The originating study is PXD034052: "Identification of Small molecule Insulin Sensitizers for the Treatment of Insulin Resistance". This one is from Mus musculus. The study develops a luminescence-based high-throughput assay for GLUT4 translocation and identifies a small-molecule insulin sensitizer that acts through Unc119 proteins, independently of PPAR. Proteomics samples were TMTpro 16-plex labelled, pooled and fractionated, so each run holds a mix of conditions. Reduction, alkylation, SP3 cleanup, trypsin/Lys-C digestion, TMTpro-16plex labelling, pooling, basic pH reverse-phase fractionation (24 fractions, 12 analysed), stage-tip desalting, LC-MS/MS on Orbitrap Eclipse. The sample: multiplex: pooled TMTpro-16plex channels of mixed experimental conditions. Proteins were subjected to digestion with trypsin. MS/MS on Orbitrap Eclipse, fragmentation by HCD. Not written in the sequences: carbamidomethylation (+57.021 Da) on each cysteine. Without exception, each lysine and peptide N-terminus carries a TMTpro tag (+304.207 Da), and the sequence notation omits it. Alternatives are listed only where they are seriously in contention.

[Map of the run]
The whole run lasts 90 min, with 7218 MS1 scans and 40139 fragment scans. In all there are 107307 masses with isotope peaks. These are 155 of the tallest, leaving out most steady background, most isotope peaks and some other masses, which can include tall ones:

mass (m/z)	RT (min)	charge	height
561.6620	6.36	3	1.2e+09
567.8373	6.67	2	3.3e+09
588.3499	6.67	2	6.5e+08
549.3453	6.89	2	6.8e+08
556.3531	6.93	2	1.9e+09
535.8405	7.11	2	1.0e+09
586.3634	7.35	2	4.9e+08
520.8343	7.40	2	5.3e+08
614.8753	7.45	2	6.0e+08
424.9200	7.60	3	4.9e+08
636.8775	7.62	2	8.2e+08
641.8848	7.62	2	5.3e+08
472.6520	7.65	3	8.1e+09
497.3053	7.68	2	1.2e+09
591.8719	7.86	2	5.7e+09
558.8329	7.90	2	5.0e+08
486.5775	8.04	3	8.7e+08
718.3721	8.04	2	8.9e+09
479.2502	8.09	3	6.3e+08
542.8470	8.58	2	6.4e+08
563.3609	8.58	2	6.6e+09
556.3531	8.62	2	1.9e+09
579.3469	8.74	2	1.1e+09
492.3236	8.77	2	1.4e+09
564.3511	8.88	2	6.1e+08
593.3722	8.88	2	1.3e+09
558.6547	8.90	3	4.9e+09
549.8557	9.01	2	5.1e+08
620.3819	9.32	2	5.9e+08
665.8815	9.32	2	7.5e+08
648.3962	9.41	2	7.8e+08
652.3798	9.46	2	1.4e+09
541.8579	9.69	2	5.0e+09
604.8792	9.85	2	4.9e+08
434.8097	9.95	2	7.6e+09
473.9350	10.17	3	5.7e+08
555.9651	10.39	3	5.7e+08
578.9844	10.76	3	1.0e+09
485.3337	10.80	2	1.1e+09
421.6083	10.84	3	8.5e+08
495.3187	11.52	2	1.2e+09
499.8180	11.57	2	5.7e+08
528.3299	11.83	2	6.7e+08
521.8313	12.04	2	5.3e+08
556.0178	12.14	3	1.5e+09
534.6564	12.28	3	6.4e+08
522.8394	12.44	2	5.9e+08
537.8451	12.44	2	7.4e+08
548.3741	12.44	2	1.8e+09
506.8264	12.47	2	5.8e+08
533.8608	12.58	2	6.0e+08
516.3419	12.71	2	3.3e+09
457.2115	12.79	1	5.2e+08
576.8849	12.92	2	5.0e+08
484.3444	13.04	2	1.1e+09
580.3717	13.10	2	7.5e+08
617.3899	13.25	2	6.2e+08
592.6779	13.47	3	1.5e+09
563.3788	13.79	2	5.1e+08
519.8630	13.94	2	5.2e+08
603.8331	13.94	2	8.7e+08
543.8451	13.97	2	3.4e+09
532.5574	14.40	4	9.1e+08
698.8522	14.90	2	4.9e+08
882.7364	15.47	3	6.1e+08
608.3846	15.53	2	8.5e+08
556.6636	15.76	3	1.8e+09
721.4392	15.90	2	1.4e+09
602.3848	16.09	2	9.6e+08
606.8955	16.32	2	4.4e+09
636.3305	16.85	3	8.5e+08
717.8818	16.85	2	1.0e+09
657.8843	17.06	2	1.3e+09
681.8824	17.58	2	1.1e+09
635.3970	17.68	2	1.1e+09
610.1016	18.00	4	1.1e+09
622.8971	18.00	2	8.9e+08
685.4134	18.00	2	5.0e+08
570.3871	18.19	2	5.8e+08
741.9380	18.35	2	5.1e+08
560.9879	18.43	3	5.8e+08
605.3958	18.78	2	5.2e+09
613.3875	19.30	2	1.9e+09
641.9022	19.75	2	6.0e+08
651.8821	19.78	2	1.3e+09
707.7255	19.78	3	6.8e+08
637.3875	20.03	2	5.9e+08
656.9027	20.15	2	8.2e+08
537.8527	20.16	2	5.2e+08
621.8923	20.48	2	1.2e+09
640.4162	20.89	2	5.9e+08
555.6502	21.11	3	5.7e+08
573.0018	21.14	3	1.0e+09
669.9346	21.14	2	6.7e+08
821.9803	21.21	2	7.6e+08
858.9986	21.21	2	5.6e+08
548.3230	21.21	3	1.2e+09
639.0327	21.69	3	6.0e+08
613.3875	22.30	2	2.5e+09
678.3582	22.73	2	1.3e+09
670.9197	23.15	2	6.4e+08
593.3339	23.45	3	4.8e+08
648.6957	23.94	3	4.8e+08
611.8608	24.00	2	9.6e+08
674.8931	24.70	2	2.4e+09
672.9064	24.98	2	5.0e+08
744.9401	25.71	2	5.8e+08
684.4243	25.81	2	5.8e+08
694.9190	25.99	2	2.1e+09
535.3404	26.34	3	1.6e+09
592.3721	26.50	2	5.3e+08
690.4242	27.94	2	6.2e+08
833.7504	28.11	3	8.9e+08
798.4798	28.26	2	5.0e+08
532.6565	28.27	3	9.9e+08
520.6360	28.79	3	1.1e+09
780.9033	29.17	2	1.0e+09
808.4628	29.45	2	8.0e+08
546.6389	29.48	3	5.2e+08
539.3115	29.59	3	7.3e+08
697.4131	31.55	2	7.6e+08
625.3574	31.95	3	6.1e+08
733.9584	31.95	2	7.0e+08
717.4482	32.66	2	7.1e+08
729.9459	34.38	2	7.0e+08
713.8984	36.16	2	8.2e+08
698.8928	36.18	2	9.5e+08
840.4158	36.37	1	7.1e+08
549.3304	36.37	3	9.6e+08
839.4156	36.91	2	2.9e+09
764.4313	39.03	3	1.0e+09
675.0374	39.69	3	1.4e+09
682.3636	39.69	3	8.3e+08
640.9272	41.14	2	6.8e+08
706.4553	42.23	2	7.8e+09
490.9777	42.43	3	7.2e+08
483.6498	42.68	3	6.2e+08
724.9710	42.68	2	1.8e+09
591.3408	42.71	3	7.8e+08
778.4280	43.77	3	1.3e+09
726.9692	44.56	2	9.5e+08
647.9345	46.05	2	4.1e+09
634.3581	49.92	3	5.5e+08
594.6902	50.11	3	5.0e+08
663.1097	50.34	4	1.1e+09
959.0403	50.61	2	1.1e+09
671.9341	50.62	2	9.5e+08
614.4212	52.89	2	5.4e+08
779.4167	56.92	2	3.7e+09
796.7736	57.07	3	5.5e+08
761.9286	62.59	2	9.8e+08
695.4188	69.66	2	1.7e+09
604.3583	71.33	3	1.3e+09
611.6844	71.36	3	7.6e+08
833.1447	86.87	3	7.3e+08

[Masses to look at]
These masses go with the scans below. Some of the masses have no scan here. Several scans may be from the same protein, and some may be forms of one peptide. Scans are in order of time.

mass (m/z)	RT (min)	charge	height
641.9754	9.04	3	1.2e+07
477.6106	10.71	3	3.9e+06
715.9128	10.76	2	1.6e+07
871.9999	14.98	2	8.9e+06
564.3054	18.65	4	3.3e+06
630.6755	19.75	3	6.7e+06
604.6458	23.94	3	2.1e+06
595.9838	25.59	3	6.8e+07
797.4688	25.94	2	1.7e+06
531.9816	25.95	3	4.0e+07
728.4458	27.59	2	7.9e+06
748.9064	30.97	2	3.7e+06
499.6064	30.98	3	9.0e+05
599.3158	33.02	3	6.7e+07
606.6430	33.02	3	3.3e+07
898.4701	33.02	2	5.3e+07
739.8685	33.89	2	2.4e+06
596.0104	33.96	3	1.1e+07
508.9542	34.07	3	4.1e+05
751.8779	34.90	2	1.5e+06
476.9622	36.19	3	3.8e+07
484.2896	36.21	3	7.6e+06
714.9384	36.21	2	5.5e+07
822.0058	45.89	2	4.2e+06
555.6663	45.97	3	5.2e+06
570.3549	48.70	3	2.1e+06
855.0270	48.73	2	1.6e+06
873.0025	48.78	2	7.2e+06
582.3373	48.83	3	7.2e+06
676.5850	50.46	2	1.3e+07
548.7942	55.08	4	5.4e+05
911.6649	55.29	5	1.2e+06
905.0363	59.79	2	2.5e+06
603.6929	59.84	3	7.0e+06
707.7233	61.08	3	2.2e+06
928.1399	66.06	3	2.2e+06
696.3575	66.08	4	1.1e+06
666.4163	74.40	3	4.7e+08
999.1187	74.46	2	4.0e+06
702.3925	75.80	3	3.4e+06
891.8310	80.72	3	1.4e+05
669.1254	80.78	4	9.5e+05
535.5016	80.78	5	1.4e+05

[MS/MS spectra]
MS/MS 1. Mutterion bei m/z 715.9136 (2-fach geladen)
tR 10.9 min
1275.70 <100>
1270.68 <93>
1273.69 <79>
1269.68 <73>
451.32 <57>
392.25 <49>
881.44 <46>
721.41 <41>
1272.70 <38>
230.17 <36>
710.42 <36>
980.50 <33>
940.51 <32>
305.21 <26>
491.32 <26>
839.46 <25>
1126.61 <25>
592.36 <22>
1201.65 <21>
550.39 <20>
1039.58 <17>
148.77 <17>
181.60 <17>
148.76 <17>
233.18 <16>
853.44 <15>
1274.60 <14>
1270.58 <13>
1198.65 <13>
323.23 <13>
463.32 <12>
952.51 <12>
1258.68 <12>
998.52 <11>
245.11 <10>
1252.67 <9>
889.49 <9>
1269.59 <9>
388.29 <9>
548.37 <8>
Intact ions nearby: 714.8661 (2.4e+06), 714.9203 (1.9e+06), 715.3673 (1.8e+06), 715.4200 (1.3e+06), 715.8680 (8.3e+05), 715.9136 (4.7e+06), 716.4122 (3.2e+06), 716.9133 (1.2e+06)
Putative IDs: {"SVTECVK": 0.99}
Fragment matches: {"intact tag": 305.21, "b1": 392.25, "y1": 451.32, "a2": 463.32, "b2": 491.32, "y2": 550.39, "b3": 592.36, "y3": 710.42, "b4": 721.41, "y4": 839.46, "a5": 853.44, "b5": 881.44, "y5": 940.51, "a6": 952.51, "b6": 980.50, "y6": 1039.58}

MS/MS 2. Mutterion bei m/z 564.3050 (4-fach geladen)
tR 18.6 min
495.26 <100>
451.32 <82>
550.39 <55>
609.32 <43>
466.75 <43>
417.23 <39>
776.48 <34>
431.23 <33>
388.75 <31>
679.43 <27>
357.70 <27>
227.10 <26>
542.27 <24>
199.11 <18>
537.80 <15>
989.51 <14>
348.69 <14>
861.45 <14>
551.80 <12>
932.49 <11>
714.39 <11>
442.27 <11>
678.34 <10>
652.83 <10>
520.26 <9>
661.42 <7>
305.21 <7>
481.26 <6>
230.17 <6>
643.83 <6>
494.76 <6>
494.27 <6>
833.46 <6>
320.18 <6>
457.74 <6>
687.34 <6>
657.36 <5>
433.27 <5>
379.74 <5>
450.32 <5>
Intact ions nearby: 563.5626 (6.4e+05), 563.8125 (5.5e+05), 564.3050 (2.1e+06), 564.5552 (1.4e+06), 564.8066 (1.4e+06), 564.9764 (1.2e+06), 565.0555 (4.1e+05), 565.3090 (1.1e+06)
Putative IDs: {"HGGTGFAGIDSSSPEVK": 0.99}
Fragment matches: {"int(PE-28)": 199.11, "int(PE)": 227.10, "intact tag": 305.21, "b4-18^2": 320.18, "b5-18^2": 348.69, "b5^2": 357.70, "y4-18^2": 379.74, "y4^2": 388.75, "b6^2": 431.23, "b1": 442.27, "y1": 451.32, "b7-18^2": 457.74, "b7^2": 466.75, "b8^2": 495.26, "y2": 550.39, "b9^2": 551.80, "b10^2": 609.32, "b11-18^2": 643.83, "b11^2": 652.83, "b4": 657.36, "y3-18": 661.42, "y3": 679.43, "b12-18^2": 687.34, "b5": 714.39, "y4": 776.48, "a6": 833.46, "b6": 861.45, "b7": 932.49, "b8": 989.51}

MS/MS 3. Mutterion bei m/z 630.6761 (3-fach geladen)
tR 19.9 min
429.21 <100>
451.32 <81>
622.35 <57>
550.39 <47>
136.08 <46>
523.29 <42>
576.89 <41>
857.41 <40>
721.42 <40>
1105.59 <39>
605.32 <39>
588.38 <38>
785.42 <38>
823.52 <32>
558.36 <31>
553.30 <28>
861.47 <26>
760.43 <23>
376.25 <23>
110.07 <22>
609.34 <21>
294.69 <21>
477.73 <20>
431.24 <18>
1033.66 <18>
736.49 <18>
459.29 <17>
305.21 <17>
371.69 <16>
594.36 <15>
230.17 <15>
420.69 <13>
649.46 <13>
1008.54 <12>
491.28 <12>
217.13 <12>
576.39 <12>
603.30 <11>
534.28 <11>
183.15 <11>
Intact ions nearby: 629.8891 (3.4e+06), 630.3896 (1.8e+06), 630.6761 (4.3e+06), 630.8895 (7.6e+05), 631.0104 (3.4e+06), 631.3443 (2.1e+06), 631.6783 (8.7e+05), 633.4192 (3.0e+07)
Putative IDs: {"AM(+15.99)VYPFTGDHK": 0.99}
Fragment matches: {"Imm-H": 110.07, "Imm-Y": 136.08, "y2^2": 294.69, "intact tag": 305.21, "b1": 376.25, "y5^2": 431.24, "y1": 451.32, "b2-64": 459.29, "b2": 523.29, "y7^2": 553.30, "b3-64": 558.36, "y2": 588.38, "a3": 594.36, "precursor-64^3": 609.34, "b3": 622.35, "b4-64": 721.42, "y4": 760.43, "b4": 785.42, "y5": 861.47, "y6": 1008.54, "y7": 1105.59}

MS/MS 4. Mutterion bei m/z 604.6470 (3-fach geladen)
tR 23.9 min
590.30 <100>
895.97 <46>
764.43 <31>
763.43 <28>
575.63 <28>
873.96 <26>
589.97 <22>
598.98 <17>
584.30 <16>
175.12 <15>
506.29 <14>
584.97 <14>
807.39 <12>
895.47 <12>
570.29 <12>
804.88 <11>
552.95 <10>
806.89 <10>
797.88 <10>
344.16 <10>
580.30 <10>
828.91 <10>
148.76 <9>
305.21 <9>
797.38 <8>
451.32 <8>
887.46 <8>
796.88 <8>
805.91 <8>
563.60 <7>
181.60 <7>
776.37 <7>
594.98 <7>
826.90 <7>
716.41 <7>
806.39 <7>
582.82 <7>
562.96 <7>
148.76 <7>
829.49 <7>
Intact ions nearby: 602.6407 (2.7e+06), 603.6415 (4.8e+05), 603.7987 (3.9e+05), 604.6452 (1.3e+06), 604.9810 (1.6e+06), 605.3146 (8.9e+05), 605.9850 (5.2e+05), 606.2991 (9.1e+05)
Putative IDs: {"SGGM(+15.99)SNELNNIISR": 0.90}
Fragment matches: {"y1": 175.12, "intact tag": 305.21, "b3": 506.29, "precursor-17^3": 598.98, "y6": 716.41, "y7": 829.49}

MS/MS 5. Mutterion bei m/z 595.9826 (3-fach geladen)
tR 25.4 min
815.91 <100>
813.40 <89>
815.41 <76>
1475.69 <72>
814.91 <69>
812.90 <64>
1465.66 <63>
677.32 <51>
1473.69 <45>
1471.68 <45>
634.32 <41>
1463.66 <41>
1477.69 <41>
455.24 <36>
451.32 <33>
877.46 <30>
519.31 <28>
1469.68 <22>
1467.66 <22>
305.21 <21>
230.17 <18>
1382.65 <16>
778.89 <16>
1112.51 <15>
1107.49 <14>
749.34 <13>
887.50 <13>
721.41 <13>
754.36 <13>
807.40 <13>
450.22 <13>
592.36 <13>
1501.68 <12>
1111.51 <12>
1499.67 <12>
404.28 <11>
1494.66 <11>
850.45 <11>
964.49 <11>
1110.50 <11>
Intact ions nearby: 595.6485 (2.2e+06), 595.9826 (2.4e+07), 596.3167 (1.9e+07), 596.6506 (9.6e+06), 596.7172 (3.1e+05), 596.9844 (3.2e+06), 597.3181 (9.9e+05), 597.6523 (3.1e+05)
Putative IDs: {"VDATADYICK and a sodium ion in place of a proton (+21.982 Da), position not fixed by the fragments": 0.35}
Fragment matches: {"intact tag": 305.21, "b1": 404.28, "y1": 451.32, "b2": 519.31, "y8^2": 634.32, "y4": 887.50, "y9": 1382.65}

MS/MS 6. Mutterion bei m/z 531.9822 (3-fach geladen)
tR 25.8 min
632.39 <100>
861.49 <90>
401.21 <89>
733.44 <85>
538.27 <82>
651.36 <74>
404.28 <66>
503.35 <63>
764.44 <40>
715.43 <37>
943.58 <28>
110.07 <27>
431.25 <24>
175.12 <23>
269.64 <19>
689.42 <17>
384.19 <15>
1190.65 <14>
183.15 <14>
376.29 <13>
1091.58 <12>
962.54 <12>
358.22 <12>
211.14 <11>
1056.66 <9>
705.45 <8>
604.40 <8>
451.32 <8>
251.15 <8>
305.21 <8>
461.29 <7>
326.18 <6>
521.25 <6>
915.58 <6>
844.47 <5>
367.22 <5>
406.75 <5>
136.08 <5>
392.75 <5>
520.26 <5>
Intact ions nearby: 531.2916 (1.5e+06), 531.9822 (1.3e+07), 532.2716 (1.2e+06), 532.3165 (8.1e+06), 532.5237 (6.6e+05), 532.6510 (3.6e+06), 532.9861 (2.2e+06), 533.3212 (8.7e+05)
Putative IDs: {"VVETPLLHPER": 0.99}
Fragment matches: {"Imm-H": 110.07, "y1": 175.12, "int(PL-28)": 183.15, "int(PL)": 211.14, "int(LH)": 251.15, "y4^2": 269.64, "intact tag": 305.21, "y5^2": 326.18, "a1": 376.29, "y3-17": 384.19, "y3": 401.21, "b1": 404.28, "y7^2": 431.25, "int(PLLH)": 461.29, "b2": 503.35, "y4-18": 520.26, "y4-17": 521.25, "y4": 538.27, "a3": 604.40, "b3": 632.39, "y5": 651.36, "a4": 705.45, "b4-18": 715.43, "b4": 733.44, "y6": 764.44, "y7-17": 844.47, "y7": 861.49, "a6": 915.58, "b6": 943.58, "y8": 962.54, "b7": 1056.66, "y9": 1091.58, "y10": 1190.65}

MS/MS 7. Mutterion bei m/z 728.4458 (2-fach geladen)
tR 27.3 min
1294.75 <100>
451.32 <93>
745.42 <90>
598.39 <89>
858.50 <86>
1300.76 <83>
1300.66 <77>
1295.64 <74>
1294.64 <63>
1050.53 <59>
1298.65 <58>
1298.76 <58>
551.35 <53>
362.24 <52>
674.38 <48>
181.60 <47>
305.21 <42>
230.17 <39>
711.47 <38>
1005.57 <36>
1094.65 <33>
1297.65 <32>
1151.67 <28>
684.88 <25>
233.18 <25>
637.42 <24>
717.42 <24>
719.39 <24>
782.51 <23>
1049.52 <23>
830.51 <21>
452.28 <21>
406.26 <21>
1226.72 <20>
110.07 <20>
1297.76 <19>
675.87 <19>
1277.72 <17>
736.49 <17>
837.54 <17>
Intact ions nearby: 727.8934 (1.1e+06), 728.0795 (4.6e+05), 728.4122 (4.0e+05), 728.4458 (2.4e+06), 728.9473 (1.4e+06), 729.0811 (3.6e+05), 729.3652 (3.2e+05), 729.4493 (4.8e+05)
Putative IDs: {"GPTNAIFK": 0.99}
Fragment matches: {"intact tag": 305.21, "b1": 362.24, "y1": 451.32, "y2": 598.39, "b4": 674.38, "y3": 711.47, "a5": 717.42, "b5": 745.42, "y4": 782.51, "a6": 830.51, "b6": 858.50, "b7": 1005.57, "y7": 1094.65}

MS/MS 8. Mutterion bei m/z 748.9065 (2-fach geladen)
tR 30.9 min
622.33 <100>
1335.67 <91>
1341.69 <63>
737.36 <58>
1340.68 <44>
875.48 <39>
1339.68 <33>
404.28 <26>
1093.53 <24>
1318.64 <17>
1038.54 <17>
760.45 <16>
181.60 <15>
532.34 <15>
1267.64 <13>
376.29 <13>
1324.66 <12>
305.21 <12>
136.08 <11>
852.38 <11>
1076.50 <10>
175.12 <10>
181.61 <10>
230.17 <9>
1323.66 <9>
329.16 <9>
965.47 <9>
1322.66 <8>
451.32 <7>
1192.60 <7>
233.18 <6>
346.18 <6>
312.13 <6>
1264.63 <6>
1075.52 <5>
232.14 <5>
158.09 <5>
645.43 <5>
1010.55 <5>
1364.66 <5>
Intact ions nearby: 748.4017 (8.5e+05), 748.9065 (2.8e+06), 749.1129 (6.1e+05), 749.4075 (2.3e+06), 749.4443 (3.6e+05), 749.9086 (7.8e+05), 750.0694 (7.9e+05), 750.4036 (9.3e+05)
Putative IDs: {"VQLDDYLNGR": 0.99}
Fragment matches: {"Imm-Y": 136.08, "y1-17": 158.09, "y1": 175.12, "y2": 232.14, "intact tag": 305.21, "y3-17": 329.16, "y3": 346.18, "a1": 376.29, "b1": 404.28, "b2": 532.34, "y5": 622.33, "b3": 645.43, "y6": 737.36, "b4": 760.45, "y7": 852.38, "b5": 875.48, "y8": 965.47, "a6": 1010.55, "b6": 1038.54, "y9-18": 1075.52, "y9-17": 1076.50, "y9": 1093.53}

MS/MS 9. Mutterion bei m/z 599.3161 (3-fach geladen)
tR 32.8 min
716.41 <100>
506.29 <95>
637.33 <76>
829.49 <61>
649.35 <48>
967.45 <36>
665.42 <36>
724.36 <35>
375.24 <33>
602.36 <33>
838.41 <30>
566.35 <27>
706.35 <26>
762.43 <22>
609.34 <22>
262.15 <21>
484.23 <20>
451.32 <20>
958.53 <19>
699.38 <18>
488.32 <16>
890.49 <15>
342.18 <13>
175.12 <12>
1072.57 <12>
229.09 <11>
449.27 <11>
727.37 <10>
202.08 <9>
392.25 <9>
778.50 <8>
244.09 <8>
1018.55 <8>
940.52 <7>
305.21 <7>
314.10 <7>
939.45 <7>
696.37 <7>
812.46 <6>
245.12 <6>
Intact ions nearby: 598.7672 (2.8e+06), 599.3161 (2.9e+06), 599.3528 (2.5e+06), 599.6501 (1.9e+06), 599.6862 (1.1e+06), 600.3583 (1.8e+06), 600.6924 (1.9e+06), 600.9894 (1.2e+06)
Relative to scan 4, the neutral mass is about 15.99 Da lighter. Recurring here: scan 4's b3, y1, y6 and y7.
Putative IDs: {"SGGMSNELNNIISR": 0.99}
Fragment matches: {"y1": 175.12, "int(SN)": 202.08, "int(NN)": 229.09, "int(NE)": 244.09, "y2-17": 245.12, "y2": 262.15, "intact tag": 305.21, "int(LNN)": 342.18, "y3": 375.24, "b1": 392.25, "b2": 449.27, "y4": 488.32, "b3": 506.29, "y5": 602.36, "a4": 609.34, "b4": 637.33, "a5": 696.37, "y6-17": 699.38, "b5-18": 706.35, "y6": 716.41, "b5": 724.36, "y7-17": 812.46, "y7": 829.49, "b6": 838.41, "a7": 939.45, "y8-18": 940.52, "y8": 958.53, "b7": 967.45, "y9": 1072.57}
Apparently also in the isolation window: DTQLQQIVDK [z=3] - y1 451.32, y2 566.35, b3 649.35, y3 665.42, b4 762.43, y4 778.50, b5 890.49, b6 1018.55

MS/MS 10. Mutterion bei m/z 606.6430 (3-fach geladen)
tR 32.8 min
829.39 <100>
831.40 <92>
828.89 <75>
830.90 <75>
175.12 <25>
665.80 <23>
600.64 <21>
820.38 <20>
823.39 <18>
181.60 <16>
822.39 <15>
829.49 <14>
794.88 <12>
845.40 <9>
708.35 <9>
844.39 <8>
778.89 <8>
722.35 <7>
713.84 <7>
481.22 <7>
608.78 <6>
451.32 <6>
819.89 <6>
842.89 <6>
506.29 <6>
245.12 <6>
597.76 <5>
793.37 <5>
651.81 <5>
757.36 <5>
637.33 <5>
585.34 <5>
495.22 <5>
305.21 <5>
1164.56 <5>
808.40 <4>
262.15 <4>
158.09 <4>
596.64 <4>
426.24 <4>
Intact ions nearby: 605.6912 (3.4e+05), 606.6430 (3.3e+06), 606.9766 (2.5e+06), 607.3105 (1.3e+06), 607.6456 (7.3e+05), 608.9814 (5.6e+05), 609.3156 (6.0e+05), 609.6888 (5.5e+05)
Putative IDs: {"SGGMSNELNNIISR with a sodium ion in place of a proton (+21.982 Da); the site is not settled": 0.40}
Fragment matches: {"y1-17": 158.09, "y1": 175.12, "y2-17": 245.12, "y2": 262.15, "intact tag": 305.21, "b3": 506.29, "y5-17": 585.34, "precursor-18^3": 600.64, "b4": 637.33, "y13^2": 713.84, "y7": 829.49, "y10-17": 1164.56}

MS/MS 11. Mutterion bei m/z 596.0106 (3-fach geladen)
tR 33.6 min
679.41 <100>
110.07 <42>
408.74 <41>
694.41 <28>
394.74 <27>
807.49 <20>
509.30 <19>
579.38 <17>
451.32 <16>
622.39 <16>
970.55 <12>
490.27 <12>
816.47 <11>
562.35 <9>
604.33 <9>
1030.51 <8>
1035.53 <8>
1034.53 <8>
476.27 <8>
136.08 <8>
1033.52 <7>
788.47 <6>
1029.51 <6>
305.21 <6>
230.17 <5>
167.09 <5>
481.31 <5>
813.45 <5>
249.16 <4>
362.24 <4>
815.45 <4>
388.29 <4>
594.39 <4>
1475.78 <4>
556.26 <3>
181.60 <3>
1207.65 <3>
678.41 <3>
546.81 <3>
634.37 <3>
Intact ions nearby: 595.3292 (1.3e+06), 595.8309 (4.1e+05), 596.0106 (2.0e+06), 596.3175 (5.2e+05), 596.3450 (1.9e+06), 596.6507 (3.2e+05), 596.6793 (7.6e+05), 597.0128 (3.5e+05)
Putative IDs: {"GFIGHYLDQK": 0.99}
Fragment matches: {"Imm-H": 110.07, "Imm-Y": 136.08, "intact tag": 305.21, "b1": 362.24, "b5^2": 408.74, "y1": 451.32, "a2": 481.31, "b6^2": 490.27, "b2": 509.30, "b7^2": 546.81, "y2-17": 562.35, "y2": 579.38, "a3": 594.39, "b8^2": 604.33, "b3": 622.39, "b4": 679.41, "y3": 694.41, "a5": 788.47, "y4": 807.49, "b5": 816.47, "y5": 970.55, "b8": 1207.65}

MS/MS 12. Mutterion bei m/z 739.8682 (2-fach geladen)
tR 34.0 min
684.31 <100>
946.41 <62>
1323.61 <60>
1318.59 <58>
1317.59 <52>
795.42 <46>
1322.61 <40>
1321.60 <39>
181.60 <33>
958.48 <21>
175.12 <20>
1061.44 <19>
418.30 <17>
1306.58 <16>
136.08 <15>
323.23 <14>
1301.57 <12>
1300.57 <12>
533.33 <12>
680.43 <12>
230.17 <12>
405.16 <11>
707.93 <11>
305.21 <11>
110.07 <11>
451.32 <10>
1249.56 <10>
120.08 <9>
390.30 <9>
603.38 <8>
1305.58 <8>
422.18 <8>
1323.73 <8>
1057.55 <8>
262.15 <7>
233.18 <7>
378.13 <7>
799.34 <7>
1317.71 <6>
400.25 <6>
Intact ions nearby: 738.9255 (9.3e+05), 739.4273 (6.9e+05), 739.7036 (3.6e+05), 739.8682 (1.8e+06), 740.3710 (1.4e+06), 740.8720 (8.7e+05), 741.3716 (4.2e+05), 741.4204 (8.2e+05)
Putative IDs: {"LDFDYVCSR": 0.99}
Fragment matches: {"Imm-F": 120.08, "Imm-Y": 136.08, "y1": 175.12, "y2": 262.15, "intact tag": 305.21, "int(DFD)": 378.13, "a1": 390.30, "y3-17": 405.16, "b1": 418.30, "y3": 422.18, "b2": 533.33, "y5": 684.31, "b4": 795.42, "y6": 799.34, "y7": 946.41, "b5": 958.48, "b6": 1057.55, "y8": 1061.44}

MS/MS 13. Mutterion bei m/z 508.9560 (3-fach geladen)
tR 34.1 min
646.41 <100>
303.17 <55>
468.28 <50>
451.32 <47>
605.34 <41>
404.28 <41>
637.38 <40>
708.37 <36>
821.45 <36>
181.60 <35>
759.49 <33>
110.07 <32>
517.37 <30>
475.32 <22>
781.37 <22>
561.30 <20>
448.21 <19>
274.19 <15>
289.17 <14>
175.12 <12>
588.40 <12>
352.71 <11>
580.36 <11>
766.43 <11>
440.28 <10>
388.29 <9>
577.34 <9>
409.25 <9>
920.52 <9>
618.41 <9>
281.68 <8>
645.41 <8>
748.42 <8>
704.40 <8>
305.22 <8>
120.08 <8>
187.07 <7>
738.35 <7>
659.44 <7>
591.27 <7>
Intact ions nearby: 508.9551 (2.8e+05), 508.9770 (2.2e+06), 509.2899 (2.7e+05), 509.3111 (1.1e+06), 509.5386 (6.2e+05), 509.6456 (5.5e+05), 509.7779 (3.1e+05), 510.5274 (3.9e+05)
Putative IDs: {"YHVLFLGTDR": 0.99}
Fragment matches: {"Imm-H": 110.07, "Imm-F": 120.08, "y1": 175.12, "b2^2": 303.17, "intact tag": 305.22, "b3^2": 352.71, "b4^2": 409.25, "a1": 440.28, "y4": 448.21, "b1": 468.28, "y5": 561.30, "a2": 577.34, "b2": 605.34, "b3": 704.40, "y6": 708.37, "y7": 821.45, "y8": 920.52}

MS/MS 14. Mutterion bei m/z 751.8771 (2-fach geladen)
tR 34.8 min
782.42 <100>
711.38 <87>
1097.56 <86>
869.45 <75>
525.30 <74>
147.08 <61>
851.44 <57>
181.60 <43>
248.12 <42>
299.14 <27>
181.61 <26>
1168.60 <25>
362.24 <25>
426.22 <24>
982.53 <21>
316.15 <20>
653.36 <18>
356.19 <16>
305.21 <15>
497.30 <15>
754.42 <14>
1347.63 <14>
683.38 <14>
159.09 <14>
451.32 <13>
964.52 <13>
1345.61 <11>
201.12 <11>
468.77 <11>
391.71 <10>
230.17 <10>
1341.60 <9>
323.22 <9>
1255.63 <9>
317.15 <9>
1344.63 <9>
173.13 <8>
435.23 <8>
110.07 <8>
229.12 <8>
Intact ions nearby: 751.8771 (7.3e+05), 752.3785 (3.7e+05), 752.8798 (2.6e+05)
Putative IDs: {"GYWASLDASTQ": 0.99}
Fragment matches: {"y1": 147.08, "Imm-W": 159.09, "int(SL-28)": 173.13, "int(SL)": 201.12, "int(LD)": 229.12, "y2": 248.12, "intact tag": 305.21, "int(SLD)": 316.15, "y3-18": 317.15, "b1": 362.24, "a2": 497.30, "b2": 525.30, "a3": 683.38, "b3": 711.38, "a4": 754.42, "b4": 782.42, "b5-18": 851.44, "b5": 869.45, "b6-18": 964.52, "b6": 982.53, "b7": 1097.56, "b8": 1168.60, "b9": 1255.63}

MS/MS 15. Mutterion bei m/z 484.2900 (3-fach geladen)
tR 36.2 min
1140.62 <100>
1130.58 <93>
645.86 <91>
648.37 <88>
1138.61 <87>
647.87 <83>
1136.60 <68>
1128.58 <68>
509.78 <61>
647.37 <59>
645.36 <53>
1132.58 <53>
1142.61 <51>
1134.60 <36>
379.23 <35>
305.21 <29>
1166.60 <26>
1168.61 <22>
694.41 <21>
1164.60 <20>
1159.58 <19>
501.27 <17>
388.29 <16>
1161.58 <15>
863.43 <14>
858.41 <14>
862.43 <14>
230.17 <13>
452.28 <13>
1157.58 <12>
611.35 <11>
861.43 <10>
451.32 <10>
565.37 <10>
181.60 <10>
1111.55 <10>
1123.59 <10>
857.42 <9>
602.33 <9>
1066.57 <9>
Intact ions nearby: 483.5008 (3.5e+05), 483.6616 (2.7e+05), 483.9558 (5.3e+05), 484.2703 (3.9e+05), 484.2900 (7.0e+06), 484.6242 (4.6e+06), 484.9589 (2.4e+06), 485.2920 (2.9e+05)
Putative IDs: no peptide assigned

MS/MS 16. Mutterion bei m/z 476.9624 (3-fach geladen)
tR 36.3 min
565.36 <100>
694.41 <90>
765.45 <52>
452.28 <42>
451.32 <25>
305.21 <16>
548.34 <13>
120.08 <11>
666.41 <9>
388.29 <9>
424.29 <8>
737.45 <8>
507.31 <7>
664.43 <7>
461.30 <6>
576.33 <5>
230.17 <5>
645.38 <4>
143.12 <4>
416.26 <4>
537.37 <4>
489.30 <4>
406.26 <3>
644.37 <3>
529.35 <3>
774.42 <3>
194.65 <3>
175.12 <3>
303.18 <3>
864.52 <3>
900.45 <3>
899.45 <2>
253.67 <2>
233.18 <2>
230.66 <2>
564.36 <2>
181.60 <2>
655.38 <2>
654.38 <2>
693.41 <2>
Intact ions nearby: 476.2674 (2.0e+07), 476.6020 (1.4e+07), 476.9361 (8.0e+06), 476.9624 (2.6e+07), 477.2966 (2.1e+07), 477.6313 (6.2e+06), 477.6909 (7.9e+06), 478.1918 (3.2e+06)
Putative IDs: {"FLEAVNK": 0.99}
Fragment matches: {"Imm-F": 120.08, "intact tag": 305.21, "a1": 424.29, "y1": 451.32, "b1": 452.28, "y6^2": 489.30, "a2": 537.37, "y2-17": 548.34, "b2": 565.36, "y3": 664.43, "a3": 666.41, "b3": 694.41, "a4": 737.45, "b4": 765.45, "b5": 864.52}
Apparently also in the isolation window: TTFEDLIQR [z=3] - y1 175.12, y2 303.18, y3 416.26, b2 507.31, y4 529.35, y5 644.37, b3 654.38

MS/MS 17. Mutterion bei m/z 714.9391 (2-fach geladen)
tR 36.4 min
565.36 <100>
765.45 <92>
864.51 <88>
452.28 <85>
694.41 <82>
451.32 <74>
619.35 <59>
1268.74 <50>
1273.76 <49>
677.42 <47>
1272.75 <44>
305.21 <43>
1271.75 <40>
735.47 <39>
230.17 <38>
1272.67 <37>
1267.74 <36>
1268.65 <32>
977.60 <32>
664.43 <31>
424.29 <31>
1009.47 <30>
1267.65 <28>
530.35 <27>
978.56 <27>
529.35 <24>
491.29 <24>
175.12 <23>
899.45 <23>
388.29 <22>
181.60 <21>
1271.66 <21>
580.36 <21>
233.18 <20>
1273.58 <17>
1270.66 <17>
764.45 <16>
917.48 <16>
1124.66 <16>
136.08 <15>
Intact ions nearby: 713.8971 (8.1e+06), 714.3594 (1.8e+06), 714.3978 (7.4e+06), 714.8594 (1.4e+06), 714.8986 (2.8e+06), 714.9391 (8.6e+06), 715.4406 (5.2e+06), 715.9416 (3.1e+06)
The same neutral mass as scan 16, in a different charge state and at about the same time. Recurring here: scan 16's b1, b2, b3, b4, b5, y1 and y3.
Putative IDs: {"FLEAVNK": 0.98}
Fragment matches: {"intact tag": 305.21, "a1": 424.29, "y1": 451.32, "b1": 452.28, "b2": 565.36, "y3": 664.43, "b3": 694.41, "y4": 735.47, "b4": 765.45, "b5": 864.51, "y6": 977.60, "b6": 978.56}

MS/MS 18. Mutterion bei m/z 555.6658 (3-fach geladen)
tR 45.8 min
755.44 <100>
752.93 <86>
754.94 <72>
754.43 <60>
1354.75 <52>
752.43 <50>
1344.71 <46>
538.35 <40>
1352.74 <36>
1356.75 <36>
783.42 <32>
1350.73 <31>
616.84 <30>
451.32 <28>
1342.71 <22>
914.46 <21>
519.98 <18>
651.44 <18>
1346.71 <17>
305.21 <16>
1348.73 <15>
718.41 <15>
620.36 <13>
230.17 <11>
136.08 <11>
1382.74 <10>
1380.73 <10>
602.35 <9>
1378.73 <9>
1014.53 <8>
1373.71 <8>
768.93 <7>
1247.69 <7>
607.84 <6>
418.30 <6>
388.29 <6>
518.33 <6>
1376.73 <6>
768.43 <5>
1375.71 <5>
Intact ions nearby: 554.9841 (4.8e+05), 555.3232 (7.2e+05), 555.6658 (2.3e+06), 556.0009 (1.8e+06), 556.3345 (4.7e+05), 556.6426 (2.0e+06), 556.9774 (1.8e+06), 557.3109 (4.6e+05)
Putative IDs: no peptide assigned

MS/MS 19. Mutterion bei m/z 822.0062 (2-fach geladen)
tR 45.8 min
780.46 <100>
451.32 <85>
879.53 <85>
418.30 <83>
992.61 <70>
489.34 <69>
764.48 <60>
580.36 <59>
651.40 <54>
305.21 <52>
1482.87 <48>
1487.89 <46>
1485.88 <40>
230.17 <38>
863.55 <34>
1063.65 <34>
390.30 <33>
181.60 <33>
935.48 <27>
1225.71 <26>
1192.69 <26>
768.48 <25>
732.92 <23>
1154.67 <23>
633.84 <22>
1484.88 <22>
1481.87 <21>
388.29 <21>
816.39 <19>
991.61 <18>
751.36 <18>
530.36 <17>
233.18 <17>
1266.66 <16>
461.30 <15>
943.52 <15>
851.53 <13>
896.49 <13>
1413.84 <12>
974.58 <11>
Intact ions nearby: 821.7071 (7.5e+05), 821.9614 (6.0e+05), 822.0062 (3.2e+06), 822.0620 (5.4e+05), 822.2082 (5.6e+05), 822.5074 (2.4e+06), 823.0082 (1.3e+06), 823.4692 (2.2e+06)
Putative IDs: {"LAYQVLAEK": 0.99}
Fragment matches: {"intact tag": 305.21, "a1": 390.30, "b1": 418.30, "y1": 451.32, "b2": 489.34, "y2": 580.36, "y3": 651.40, "y4": 764.48, "b4": 780.46, "a5": 851.53, "y5": 863.55, "b5": 879.53, "y6": 991.61, "b6": 992.61, "b7": 1063.65, "y7": 1154.67, "b8": 1192.69, "y8": 1225.71}

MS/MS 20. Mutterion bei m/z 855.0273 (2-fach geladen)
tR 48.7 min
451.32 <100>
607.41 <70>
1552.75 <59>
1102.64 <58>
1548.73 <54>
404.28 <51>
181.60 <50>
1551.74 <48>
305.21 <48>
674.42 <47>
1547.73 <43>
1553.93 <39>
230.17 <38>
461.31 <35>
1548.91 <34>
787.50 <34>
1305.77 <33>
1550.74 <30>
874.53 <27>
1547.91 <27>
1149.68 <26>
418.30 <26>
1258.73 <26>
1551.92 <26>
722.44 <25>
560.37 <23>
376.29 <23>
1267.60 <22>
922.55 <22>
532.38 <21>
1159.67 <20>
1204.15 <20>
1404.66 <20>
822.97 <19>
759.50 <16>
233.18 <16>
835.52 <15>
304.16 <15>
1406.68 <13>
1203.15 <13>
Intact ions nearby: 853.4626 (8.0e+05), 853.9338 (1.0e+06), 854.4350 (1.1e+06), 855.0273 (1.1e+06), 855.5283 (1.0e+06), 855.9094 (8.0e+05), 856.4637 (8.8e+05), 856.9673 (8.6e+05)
Putative IDs: {"VGVNLSLDGVK": 0.99}
Fragment matches: {"intact tag": 305.21, "a1": 376.29, "b1": 404.28, "y1": 451.32, "b2": 461.31, "a3": 532.38, "b3": 560.37, "y3": 607.41, "b4": 674.42, "y4": 722.44, "b5": 787.50, "y5": 835.52, "b6": 874.53, "y6": 922.55, "b8": 1102.64, "y8": 1149.68, "b9": 1159.67, "b10": 1258.73, "y10": 1305.77}

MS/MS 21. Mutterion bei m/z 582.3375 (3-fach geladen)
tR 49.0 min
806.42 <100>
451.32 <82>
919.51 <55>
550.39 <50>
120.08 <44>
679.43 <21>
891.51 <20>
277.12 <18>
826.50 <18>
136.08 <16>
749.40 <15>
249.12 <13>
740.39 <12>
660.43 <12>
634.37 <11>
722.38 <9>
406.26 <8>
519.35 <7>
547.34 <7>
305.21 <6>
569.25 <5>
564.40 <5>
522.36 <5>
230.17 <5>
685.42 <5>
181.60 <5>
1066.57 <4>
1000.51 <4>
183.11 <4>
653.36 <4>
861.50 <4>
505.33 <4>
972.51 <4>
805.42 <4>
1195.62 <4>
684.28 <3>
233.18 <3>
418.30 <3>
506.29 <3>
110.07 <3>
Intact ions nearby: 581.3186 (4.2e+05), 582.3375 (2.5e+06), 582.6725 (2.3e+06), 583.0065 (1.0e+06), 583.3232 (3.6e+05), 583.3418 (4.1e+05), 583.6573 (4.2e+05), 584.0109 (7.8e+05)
Putative IDs: {"TIDDGIFEVK": 0.99}
Fragment matches: {"Imm-F": 120.08, "int(FE-28)": 249.12, "int(FE)": 277.12, "intact tag": 305.21, "b1": 406.26, "y1": 451.32, "b2": 519.35, "y2": 550.39, "b3": 634.37, "y3": 679.43, "b4": 749.40, "b5": 806.42, "y4": 826.50, "a6": 891.51, "b6": 919.51, "b7": 1066.57, "b8": 1195.62}

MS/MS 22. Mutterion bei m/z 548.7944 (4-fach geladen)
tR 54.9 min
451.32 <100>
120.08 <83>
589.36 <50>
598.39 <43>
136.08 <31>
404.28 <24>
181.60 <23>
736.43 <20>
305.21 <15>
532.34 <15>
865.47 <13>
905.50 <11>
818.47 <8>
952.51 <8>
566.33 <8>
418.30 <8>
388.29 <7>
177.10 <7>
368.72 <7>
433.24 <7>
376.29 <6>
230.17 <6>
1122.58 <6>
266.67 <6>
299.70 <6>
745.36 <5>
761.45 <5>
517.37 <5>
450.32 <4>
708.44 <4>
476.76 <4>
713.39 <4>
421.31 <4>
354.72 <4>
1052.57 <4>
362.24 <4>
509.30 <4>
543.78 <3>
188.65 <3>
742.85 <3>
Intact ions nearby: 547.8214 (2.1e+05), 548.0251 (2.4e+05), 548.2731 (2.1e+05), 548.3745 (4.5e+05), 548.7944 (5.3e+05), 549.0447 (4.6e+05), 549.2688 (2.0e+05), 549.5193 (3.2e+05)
Putative IDs: {"VQGFESSTFSGYFK": 0.99}
Fragment matches: {"Imm-F": 120.08, "Imm-Y": 136.08, "y2^2": 299.70, "intact tag": 305.21, "a1": 376.29, "b1": 404.28, "y1": 451.32, "b2": 532.34, "b3": 589.36, "y2": 598.39, "a4": 708.44, "b4": 736.43, "y3": 761.45, "y4": 818.47, "b5": 865.47, "y5": 905.50, "b6": 952.51, "y6": 1052.57, "b8-18": 1122.58}

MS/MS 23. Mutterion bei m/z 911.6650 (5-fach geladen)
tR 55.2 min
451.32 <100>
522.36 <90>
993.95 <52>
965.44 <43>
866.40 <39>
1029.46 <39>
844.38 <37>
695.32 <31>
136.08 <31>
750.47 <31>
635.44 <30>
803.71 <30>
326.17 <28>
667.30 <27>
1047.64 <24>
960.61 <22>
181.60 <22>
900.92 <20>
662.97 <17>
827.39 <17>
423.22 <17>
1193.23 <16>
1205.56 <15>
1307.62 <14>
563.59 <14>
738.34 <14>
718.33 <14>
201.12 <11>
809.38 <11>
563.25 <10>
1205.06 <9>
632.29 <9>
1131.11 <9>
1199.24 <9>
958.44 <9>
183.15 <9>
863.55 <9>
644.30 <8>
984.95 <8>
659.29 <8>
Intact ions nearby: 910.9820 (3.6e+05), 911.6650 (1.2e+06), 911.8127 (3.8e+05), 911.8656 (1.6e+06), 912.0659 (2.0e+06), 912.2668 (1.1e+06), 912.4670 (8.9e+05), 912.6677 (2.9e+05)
Putative IDs: {"CSDAAGYPHATHDLEGPPLDAYSIQGQHTISPLDLAK": 0.99}
Fragment matches: {"Imm-Y": 136.08, "int(SI)": 201.12, "int(PLD)": 326.17, "int(PPLD)": 423.22, "y1": 451.32, "y2": 522.36, "b13^3": 563.25, "b13^3 iso1": 563.59, "b9^2": 632.29, "y3": 635.44, "int(PHATHD)": 659.29, "b16^3": 662.97, "b3": 667.30, "b17^3": 695.32, "b11^2": 718.33, "b4": 738.34, "y4": 750.47, "b20^3": 803.71, "b5": 809.38, "b21^3": 827.39, "b13^2": 844.38, "y5": 863.55, "b6": 866.40, "b14^2": 900.92, "y6": 960.61, "b15^2": 965.44, "b16-18^2": 984.95, "b16^2": 993.95, "b7": 1029.46, "y7": 1047.64, "y18^2": 1131.11, "b20^2": 1205.06, "b20^2 iso1": 1205.56}

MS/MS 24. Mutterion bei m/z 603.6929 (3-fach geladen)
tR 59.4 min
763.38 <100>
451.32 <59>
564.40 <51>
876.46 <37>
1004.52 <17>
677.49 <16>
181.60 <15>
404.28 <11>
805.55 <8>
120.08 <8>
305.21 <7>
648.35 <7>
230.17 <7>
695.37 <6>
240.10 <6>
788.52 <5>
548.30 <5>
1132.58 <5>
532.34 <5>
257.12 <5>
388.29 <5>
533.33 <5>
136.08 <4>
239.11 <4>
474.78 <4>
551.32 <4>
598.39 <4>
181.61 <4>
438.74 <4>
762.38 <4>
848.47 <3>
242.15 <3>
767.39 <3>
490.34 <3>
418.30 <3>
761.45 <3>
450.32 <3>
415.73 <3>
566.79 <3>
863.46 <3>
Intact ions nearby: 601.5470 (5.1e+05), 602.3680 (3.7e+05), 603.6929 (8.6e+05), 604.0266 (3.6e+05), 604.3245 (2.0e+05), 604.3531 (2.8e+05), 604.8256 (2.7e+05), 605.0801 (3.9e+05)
Putative IDs: {"VEDDIQQLLK": 0.99}
Fragment matches: {"int(IQ)": 242.15, "int(QQ)": 257.12, "intact tag": 305.21, "b1": 404.28, "y1": 451.32, "b2": 533.33, "y2": 564.40, "b3": 648.35, "y3": 677.49, "b4": 763.38, "y4-17": 788.52, "y4": 805.55, "a5": 848.47, "b5": 876.46, "b6": 1004.52, "b7": 1132.58}

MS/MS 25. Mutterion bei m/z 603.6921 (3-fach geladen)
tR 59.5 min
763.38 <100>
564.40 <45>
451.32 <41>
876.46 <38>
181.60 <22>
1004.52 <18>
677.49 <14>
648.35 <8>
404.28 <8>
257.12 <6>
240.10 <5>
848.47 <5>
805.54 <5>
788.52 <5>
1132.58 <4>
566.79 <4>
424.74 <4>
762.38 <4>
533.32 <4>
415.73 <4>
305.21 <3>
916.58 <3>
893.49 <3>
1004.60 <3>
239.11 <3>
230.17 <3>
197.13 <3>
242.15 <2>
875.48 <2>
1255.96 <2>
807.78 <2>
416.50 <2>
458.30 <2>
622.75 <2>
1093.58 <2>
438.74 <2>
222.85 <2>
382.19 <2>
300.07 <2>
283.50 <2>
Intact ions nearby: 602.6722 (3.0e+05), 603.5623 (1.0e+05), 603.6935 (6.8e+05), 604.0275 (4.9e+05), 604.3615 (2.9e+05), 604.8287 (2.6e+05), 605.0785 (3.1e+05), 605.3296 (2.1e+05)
Same precursor as scan 24 and at about the same time. The peaks in common include scan 24's b4, b5, b6, b7, y1, y2, y3 and y4.
Putative IDs: {"VEDDIQQLLK": 0.99}
Fragment matches: {"int(IQ)": 242.15, "int(QQ)": 257.12, "intact tag": 305.21, "b1": 404.28, "y1": 451.32, "b2": 533.32, "y2": 564.40, "b3": 648.35, "y3": 677.49, "b4": 763.38, "y4-17": 788.52, "y4": 805.54, "a5": 848.47, "b5": 876.46, "y5-17": 916.58, "b6": 1004.52, "b7": 1132.58}

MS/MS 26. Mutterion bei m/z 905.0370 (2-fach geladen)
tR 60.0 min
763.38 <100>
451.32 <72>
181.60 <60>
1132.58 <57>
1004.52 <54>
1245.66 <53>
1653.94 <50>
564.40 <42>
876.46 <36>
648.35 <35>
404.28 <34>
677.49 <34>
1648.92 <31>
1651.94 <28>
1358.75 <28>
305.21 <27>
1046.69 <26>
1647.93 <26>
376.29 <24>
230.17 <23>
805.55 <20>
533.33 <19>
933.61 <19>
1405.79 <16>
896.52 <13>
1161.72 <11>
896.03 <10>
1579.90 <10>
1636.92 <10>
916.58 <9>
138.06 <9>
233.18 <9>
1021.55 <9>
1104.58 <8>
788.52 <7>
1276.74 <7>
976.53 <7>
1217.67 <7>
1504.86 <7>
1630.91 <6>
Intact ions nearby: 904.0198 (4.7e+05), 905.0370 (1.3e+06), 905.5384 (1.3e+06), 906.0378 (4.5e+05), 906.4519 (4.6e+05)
Same neutral mass as scan 24, at another charge. Shared peaks include scan 24's b4, b5, b6, b7, y1, y2, y3 and y4.
Putative IDs: {"VEDDIQQLLK": 0.99}
Fragment matches: {"intact tag": 305.21, "a1": 376.29, "b1": 404.28, "y1": 451.32, "b2": 533.33, "y2": 564.40, "b3": 648.35, "y3": 677.49, "b4": 763.38, "y4-17": 788.52, "y4": 805.55, "b5": 876.46, "precursor-18^2": 896.03, "precursor-17^2": 896.52, "y5-17": 916.58, "y5": 933.61, "a6": 976.53, "b6": 1004.52, "y6": 1046.69, "a7": 1104.58, "b7": 1132.58, "y7": 1161.72, "a8": 1217.67, "b8": 1245.66, "y8": 1276.74, "b9": 1358.75, "y9": 1405.79}

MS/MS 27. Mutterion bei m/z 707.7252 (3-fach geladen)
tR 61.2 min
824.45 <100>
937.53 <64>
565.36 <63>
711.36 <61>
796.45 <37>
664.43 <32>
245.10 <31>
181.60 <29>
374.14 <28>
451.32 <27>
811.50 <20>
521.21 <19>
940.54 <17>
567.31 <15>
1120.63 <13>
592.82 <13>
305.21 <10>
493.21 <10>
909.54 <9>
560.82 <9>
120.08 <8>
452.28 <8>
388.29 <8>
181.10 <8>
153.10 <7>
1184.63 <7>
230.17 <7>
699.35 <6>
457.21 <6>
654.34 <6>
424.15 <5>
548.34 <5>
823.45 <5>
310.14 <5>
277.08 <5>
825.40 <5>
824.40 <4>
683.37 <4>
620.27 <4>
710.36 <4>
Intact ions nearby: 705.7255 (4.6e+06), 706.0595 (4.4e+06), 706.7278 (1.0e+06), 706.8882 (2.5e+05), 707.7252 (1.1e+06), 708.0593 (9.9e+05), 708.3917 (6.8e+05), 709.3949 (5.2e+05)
Putative IDs: {"FDSGIIPM(+15.99)EFVNK": 0.90, "FDSGIIP(+15.99)MEFVNK": 0.05}
Fragment matches (top candidate): {"Imm-F": 120.08, "int(PM(+15.99))": 245.10, "int(M(+15.99)E)": 277.08, "intact tag": 305.21, "int(PM(+15.99)E)": 374.14, "int(M(+15.99)EF)": 424.15, "y1": 451.32, "b1": 452.28, "int(PM(+15.99)EF)": 521.21, "y2-17": 548.34, "y7-64^2": 560.82, "y2": 565.36, "b2": 567.31, "y7^2": 592.82, "int(PM(+15.99)EFV)": 620.27, "b3": 654.34, "y3": 664.43, "a4": 683.37, "b4": 711.36, "a5": 796.45, "y4": 811.50, "b5": 824.45, "a6": 909.54, "b6": 937.53, "y5": 940.54, "y7-64": 1120.63, "y7": 1184.63}

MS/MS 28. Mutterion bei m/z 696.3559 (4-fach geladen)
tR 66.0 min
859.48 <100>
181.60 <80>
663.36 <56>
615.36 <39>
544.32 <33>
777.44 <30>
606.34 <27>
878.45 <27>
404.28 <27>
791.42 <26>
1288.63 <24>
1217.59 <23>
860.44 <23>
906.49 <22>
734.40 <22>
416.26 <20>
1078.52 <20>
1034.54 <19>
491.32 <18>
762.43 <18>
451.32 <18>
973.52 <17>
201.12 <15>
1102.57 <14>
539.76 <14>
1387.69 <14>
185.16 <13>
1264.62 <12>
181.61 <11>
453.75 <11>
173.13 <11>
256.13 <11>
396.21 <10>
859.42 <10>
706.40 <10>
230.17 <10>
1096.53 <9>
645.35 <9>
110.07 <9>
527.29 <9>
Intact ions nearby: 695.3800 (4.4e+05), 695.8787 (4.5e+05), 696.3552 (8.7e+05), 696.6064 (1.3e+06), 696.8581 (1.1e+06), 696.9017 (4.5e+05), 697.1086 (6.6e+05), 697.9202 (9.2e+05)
Putative IDs: {"VSN(+0.98)GAGSMSVSLVADENPFAQGALR": 0.99}
Fragment matches: {"int(SL-28)": 173.13, "int(SL)": 201.12, "b1": 404.28, "y4": 416.26, "b2": 491.32, "y5-17": 527.29, "y5": 544.32, "b3": 606.34, "y6": 615.36, "b4-18": 645.35, "b4": 663.36, "a5": 706.40, "b5": 734.40, "y7": 762.43, "b6": 791.42, "y8": 859.48, "b7-18": 860.44, "b7": 878.45, "y9": 973.52, "b9-18": 1078.52, "b9": 1096.53, "y10": 1102.57, "y11": 1217.59, "b11-18": 1264.62, "y12": 1288.63, "y13": 1387.69}

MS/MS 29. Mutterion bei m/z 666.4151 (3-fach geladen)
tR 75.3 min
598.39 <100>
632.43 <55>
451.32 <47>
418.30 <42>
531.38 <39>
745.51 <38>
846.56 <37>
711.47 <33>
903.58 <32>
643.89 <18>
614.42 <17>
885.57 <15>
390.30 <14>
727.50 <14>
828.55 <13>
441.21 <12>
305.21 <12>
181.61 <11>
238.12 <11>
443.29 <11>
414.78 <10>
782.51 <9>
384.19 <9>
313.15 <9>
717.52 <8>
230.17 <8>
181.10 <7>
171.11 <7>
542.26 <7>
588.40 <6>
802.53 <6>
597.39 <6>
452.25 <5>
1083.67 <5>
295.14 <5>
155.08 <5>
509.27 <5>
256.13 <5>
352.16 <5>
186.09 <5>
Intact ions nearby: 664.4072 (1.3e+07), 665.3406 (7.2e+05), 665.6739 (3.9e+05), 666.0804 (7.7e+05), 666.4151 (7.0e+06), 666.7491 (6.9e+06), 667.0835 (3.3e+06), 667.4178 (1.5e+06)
Compared with scan 7, this peptide measures about 541.35 Da heavier. Shared peaks include scan 7's y1, y2, y3 and y4. Moved by the same mass: scan 7's b1 to 903.58 (b6 here).
Putative IDs: {"IITLTGPTNAIFK": 0.99}
Fragment matches: {"int(GP)": 155.08, "int(NA)": 186.09, "int(TGP-18)": 238.12, "int(TGP)": 256.13, "int(PTN-18)": 295.14, "intact tag": 305.21, "int(PTN)": 313.15, "int(PTNA)": 384.19, "a1": 390.30, "b1": 418.30, "y1": 451.32, "b2": 531.38, "y2": 598.39, "b3-18": 614.42, "b3": 632.43, "y3": 711.47, "a4": 717.52, "b4-18": 727.50, "b4": 745.51, "y4": 782.51, "b5-18": 828.55, "b5": 846.56, "b6-18": 885.57, "b6": 903.58, "b8-18": 1083.67}

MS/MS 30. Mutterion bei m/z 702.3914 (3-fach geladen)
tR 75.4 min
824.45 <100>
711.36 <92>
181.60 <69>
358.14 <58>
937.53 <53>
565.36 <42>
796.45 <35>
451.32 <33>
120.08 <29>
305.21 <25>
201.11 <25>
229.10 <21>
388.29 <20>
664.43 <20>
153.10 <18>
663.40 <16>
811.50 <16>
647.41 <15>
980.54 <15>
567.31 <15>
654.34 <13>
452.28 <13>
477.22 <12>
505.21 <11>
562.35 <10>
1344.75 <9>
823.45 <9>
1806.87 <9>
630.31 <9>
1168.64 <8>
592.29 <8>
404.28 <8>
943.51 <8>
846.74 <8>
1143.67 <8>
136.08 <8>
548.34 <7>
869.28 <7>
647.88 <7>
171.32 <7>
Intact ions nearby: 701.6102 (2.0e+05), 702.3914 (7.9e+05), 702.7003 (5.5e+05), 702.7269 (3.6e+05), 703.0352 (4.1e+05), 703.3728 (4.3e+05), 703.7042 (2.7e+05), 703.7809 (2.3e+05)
Against scan 27, this peptide measures about 16.00 Da lighter. Recurring here: that scan's b3, b4, b5, b6, y1, y2, y3 and y4. Moved by the same mass: scan 27's y7 to 1168.64.
Putative IDs: {"FDSGIIPMEFVNK": 0.99}
Fragment matches: {"Imm-F": 120.08, "int(PM-28)": 201.11, "int(PM)": 229.10, "intact tag": 305.21, "int(PME)": 358.14, "y1": 451.32, "b1": 452.28, "int(PMEF)": 505.21, "y2-17": 548.34, "y2": 565.36, "b2": 567.31, "y3-17": 647.41, "b3": 654.34, "y3": 664.43, "b4": 711.36, "a5": 796.45, "y4": 811.50, "b5": 824.45, "b6": 937.53, "y7": 1168.64}

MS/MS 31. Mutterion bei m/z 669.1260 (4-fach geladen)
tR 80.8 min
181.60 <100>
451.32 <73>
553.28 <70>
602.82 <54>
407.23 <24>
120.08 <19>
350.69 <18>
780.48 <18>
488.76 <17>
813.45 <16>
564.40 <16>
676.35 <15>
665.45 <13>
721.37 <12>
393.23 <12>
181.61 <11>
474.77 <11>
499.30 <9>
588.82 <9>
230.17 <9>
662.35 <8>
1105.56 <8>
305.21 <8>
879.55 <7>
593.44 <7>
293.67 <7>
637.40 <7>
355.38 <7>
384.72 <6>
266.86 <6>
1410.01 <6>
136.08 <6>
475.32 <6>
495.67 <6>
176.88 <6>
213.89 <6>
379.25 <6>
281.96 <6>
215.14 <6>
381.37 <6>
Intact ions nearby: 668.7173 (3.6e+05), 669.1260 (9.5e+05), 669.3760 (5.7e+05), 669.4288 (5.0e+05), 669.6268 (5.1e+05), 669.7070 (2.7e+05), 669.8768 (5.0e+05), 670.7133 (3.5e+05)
Putative IDs: {"GHSNIYEVFLTQTVDTLK": 0.99}
Fragment matches: {"Imm-F": 120.08, "Imm-Y": 136.08, "int(LT)": 215.14, "b3^2": 293.67, "intact tag": 305.21, "b4^2": 350.69, "b5^2": 407.23, "y1": 451.32, "b6^2": 488.76, "b2": 499.30, "b7^2": 553.28, "y2": 564.40, "b8^2": 602.82, "y3": 665.45, "b9^2": 676.35, "y4": 780.48, "b5": 813.45, "y5": 879.55, "b7": 1105.56}

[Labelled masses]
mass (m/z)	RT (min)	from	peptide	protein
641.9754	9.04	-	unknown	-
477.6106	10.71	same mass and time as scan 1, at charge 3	SVTECVK	Pcbp1
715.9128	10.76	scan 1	SVTECVK	Pcbp1
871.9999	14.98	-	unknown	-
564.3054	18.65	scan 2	HGGTGFAGIDSSSPEVK	Pcbp1
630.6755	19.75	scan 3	AM(+15.99)VYPFTGDHK	Acly
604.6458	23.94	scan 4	SGGM(+15.99)SNELNNIISR	Acly
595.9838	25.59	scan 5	VDATADYICK with a sodium ion in place of a proton (+21.982 Da); the site is not settled (only a guess)	Acly, if the peptide is right
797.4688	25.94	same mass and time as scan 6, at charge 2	VVETPLLHPER	Psmc2
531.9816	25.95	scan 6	VVETPLLHPER	Psmc2
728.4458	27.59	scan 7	GPTNAIFK	Pcbp1 (or a close relative)
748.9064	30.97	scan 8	VQLDDYLNGR	Gsn
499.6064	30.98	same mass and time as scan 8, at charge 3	VQLDDYLNGR	Gsn
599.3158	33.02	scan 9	SGGMSNELNNIISR	Acly
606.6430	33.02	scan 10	SGGMSNELNNIISR with a sodium ion in place of a proton (+21.982 Da) (unlocalised) (only a guess)	Acly, if the peptide is right
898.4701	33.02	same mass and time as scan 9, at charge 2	SGGMSNELNNIISR	Acly
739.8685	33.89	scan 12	LDFDYVCSR	Acly
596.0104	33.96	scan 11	GFIGHYLDQK	Acly
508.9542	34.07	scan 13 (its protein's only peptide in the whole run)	YHVLFLGTDR	Sema3c (rests on one peptide)
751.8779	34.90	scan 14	GYWASLDASTQ	Pcbp1
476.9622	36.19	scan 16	FLEAVNK	Psmc2 (or a close relative)
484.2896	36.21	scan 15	unknown	-
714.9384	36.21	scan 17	FLEAVNK	Psmc2 (or a close relative)
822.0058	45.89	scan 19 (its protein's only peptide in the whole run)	LAYQVLAEK	Ncapg (rests on one peptide)
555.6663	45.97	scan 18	unknown	-
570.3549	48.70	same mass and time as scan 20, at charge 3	VGVNLSLDGVK	Acly
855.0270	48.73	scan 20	VGVNLSLDGVK	Acly
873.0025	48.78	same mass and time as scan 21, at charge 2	TIDDGIFEVK	Hspa1b (or a close relative)
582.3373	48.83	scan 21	TIDDGIFEVK	Hspa1b (or a close relative)
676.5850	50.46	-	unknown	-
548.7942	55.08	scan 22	VQGFESSTFSGYFK	Gsn
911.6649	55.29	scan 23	CSDAAGYPHATHDLEGPPLDAYSIQGQHTISPLDLAK	Pcbp1
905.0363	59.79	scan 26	VEDDIQQLLK	Psmc2
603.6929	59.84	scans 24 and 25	VEDDIQQLLK	Psmc2
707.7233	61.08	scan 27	FDSGIIPM(+15.99)EFVNK (site uncertain)	Acly
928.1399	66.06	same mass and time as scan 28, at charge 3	VSN(+0.98)GAGSMSVSLVADENPFAQGALR	Gsn
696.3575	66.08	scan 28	VSN(+0.98)GAGSMSVSLVADENPFAQGALR	Gsn
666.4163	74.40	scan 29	IITLTGPTNAIFK	Pcbp1
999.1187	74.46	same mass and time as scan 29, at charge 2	IITLTGPTNAIFK	Pcbp1
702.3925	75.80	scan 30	FDSGIIPMEFVNK	Acly
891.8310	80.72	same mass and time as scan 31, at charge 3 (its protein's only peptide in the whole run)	GHSNIYEVFLTQTVDTLK	Isg15 (rests on one peptide)
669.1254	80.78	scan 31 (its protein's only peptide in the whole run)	GHSNIYEVFLTQTVDTLK	Isg15 (rests on one peptide)
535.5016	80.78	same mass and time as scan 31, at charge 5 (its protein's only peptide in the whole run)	GHSNIYEVFLTQTVDTLK	Isg15 (rests on one peptide)

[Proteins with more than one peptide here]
- Scans 1, 2, 7, 14, 23 and 29: 6 peptides of Poly(rC)-binding protein 1 (Pcbp1, P60335). These scans cover residues 58-70, 154-160, 201-237 and 252-279 of its 356 residues. 1 of the peptides could also come from a close relative.
- Scans 3, 4, 9, 11, 12, 20, 27 and 30: 6 peptides of ATP-citrate synthase (Acly, Q91V92). These scans cover residues 72-82, 503-511, 518-528, 653-666, 940-952 and 1058-1067 of its 1091 residues. Scans 5 and 10 may belong here too.
- Scans 6, 16, 17, 24, 25 and 26: 3 peptides of 26S proteasome regulatory subunit 7 (Psmc2, P46471). These scans cover residues 48-57, 190-200 and 409-415 of its 433 residues. 1 of the peptides could also come from a close relative.
- Scans 8, 22 and 28: 3 peptides of Gelsolin (Gsn, P13020). These scans cover residues 131-140, 147-160 and 301-325 of its 780 residues.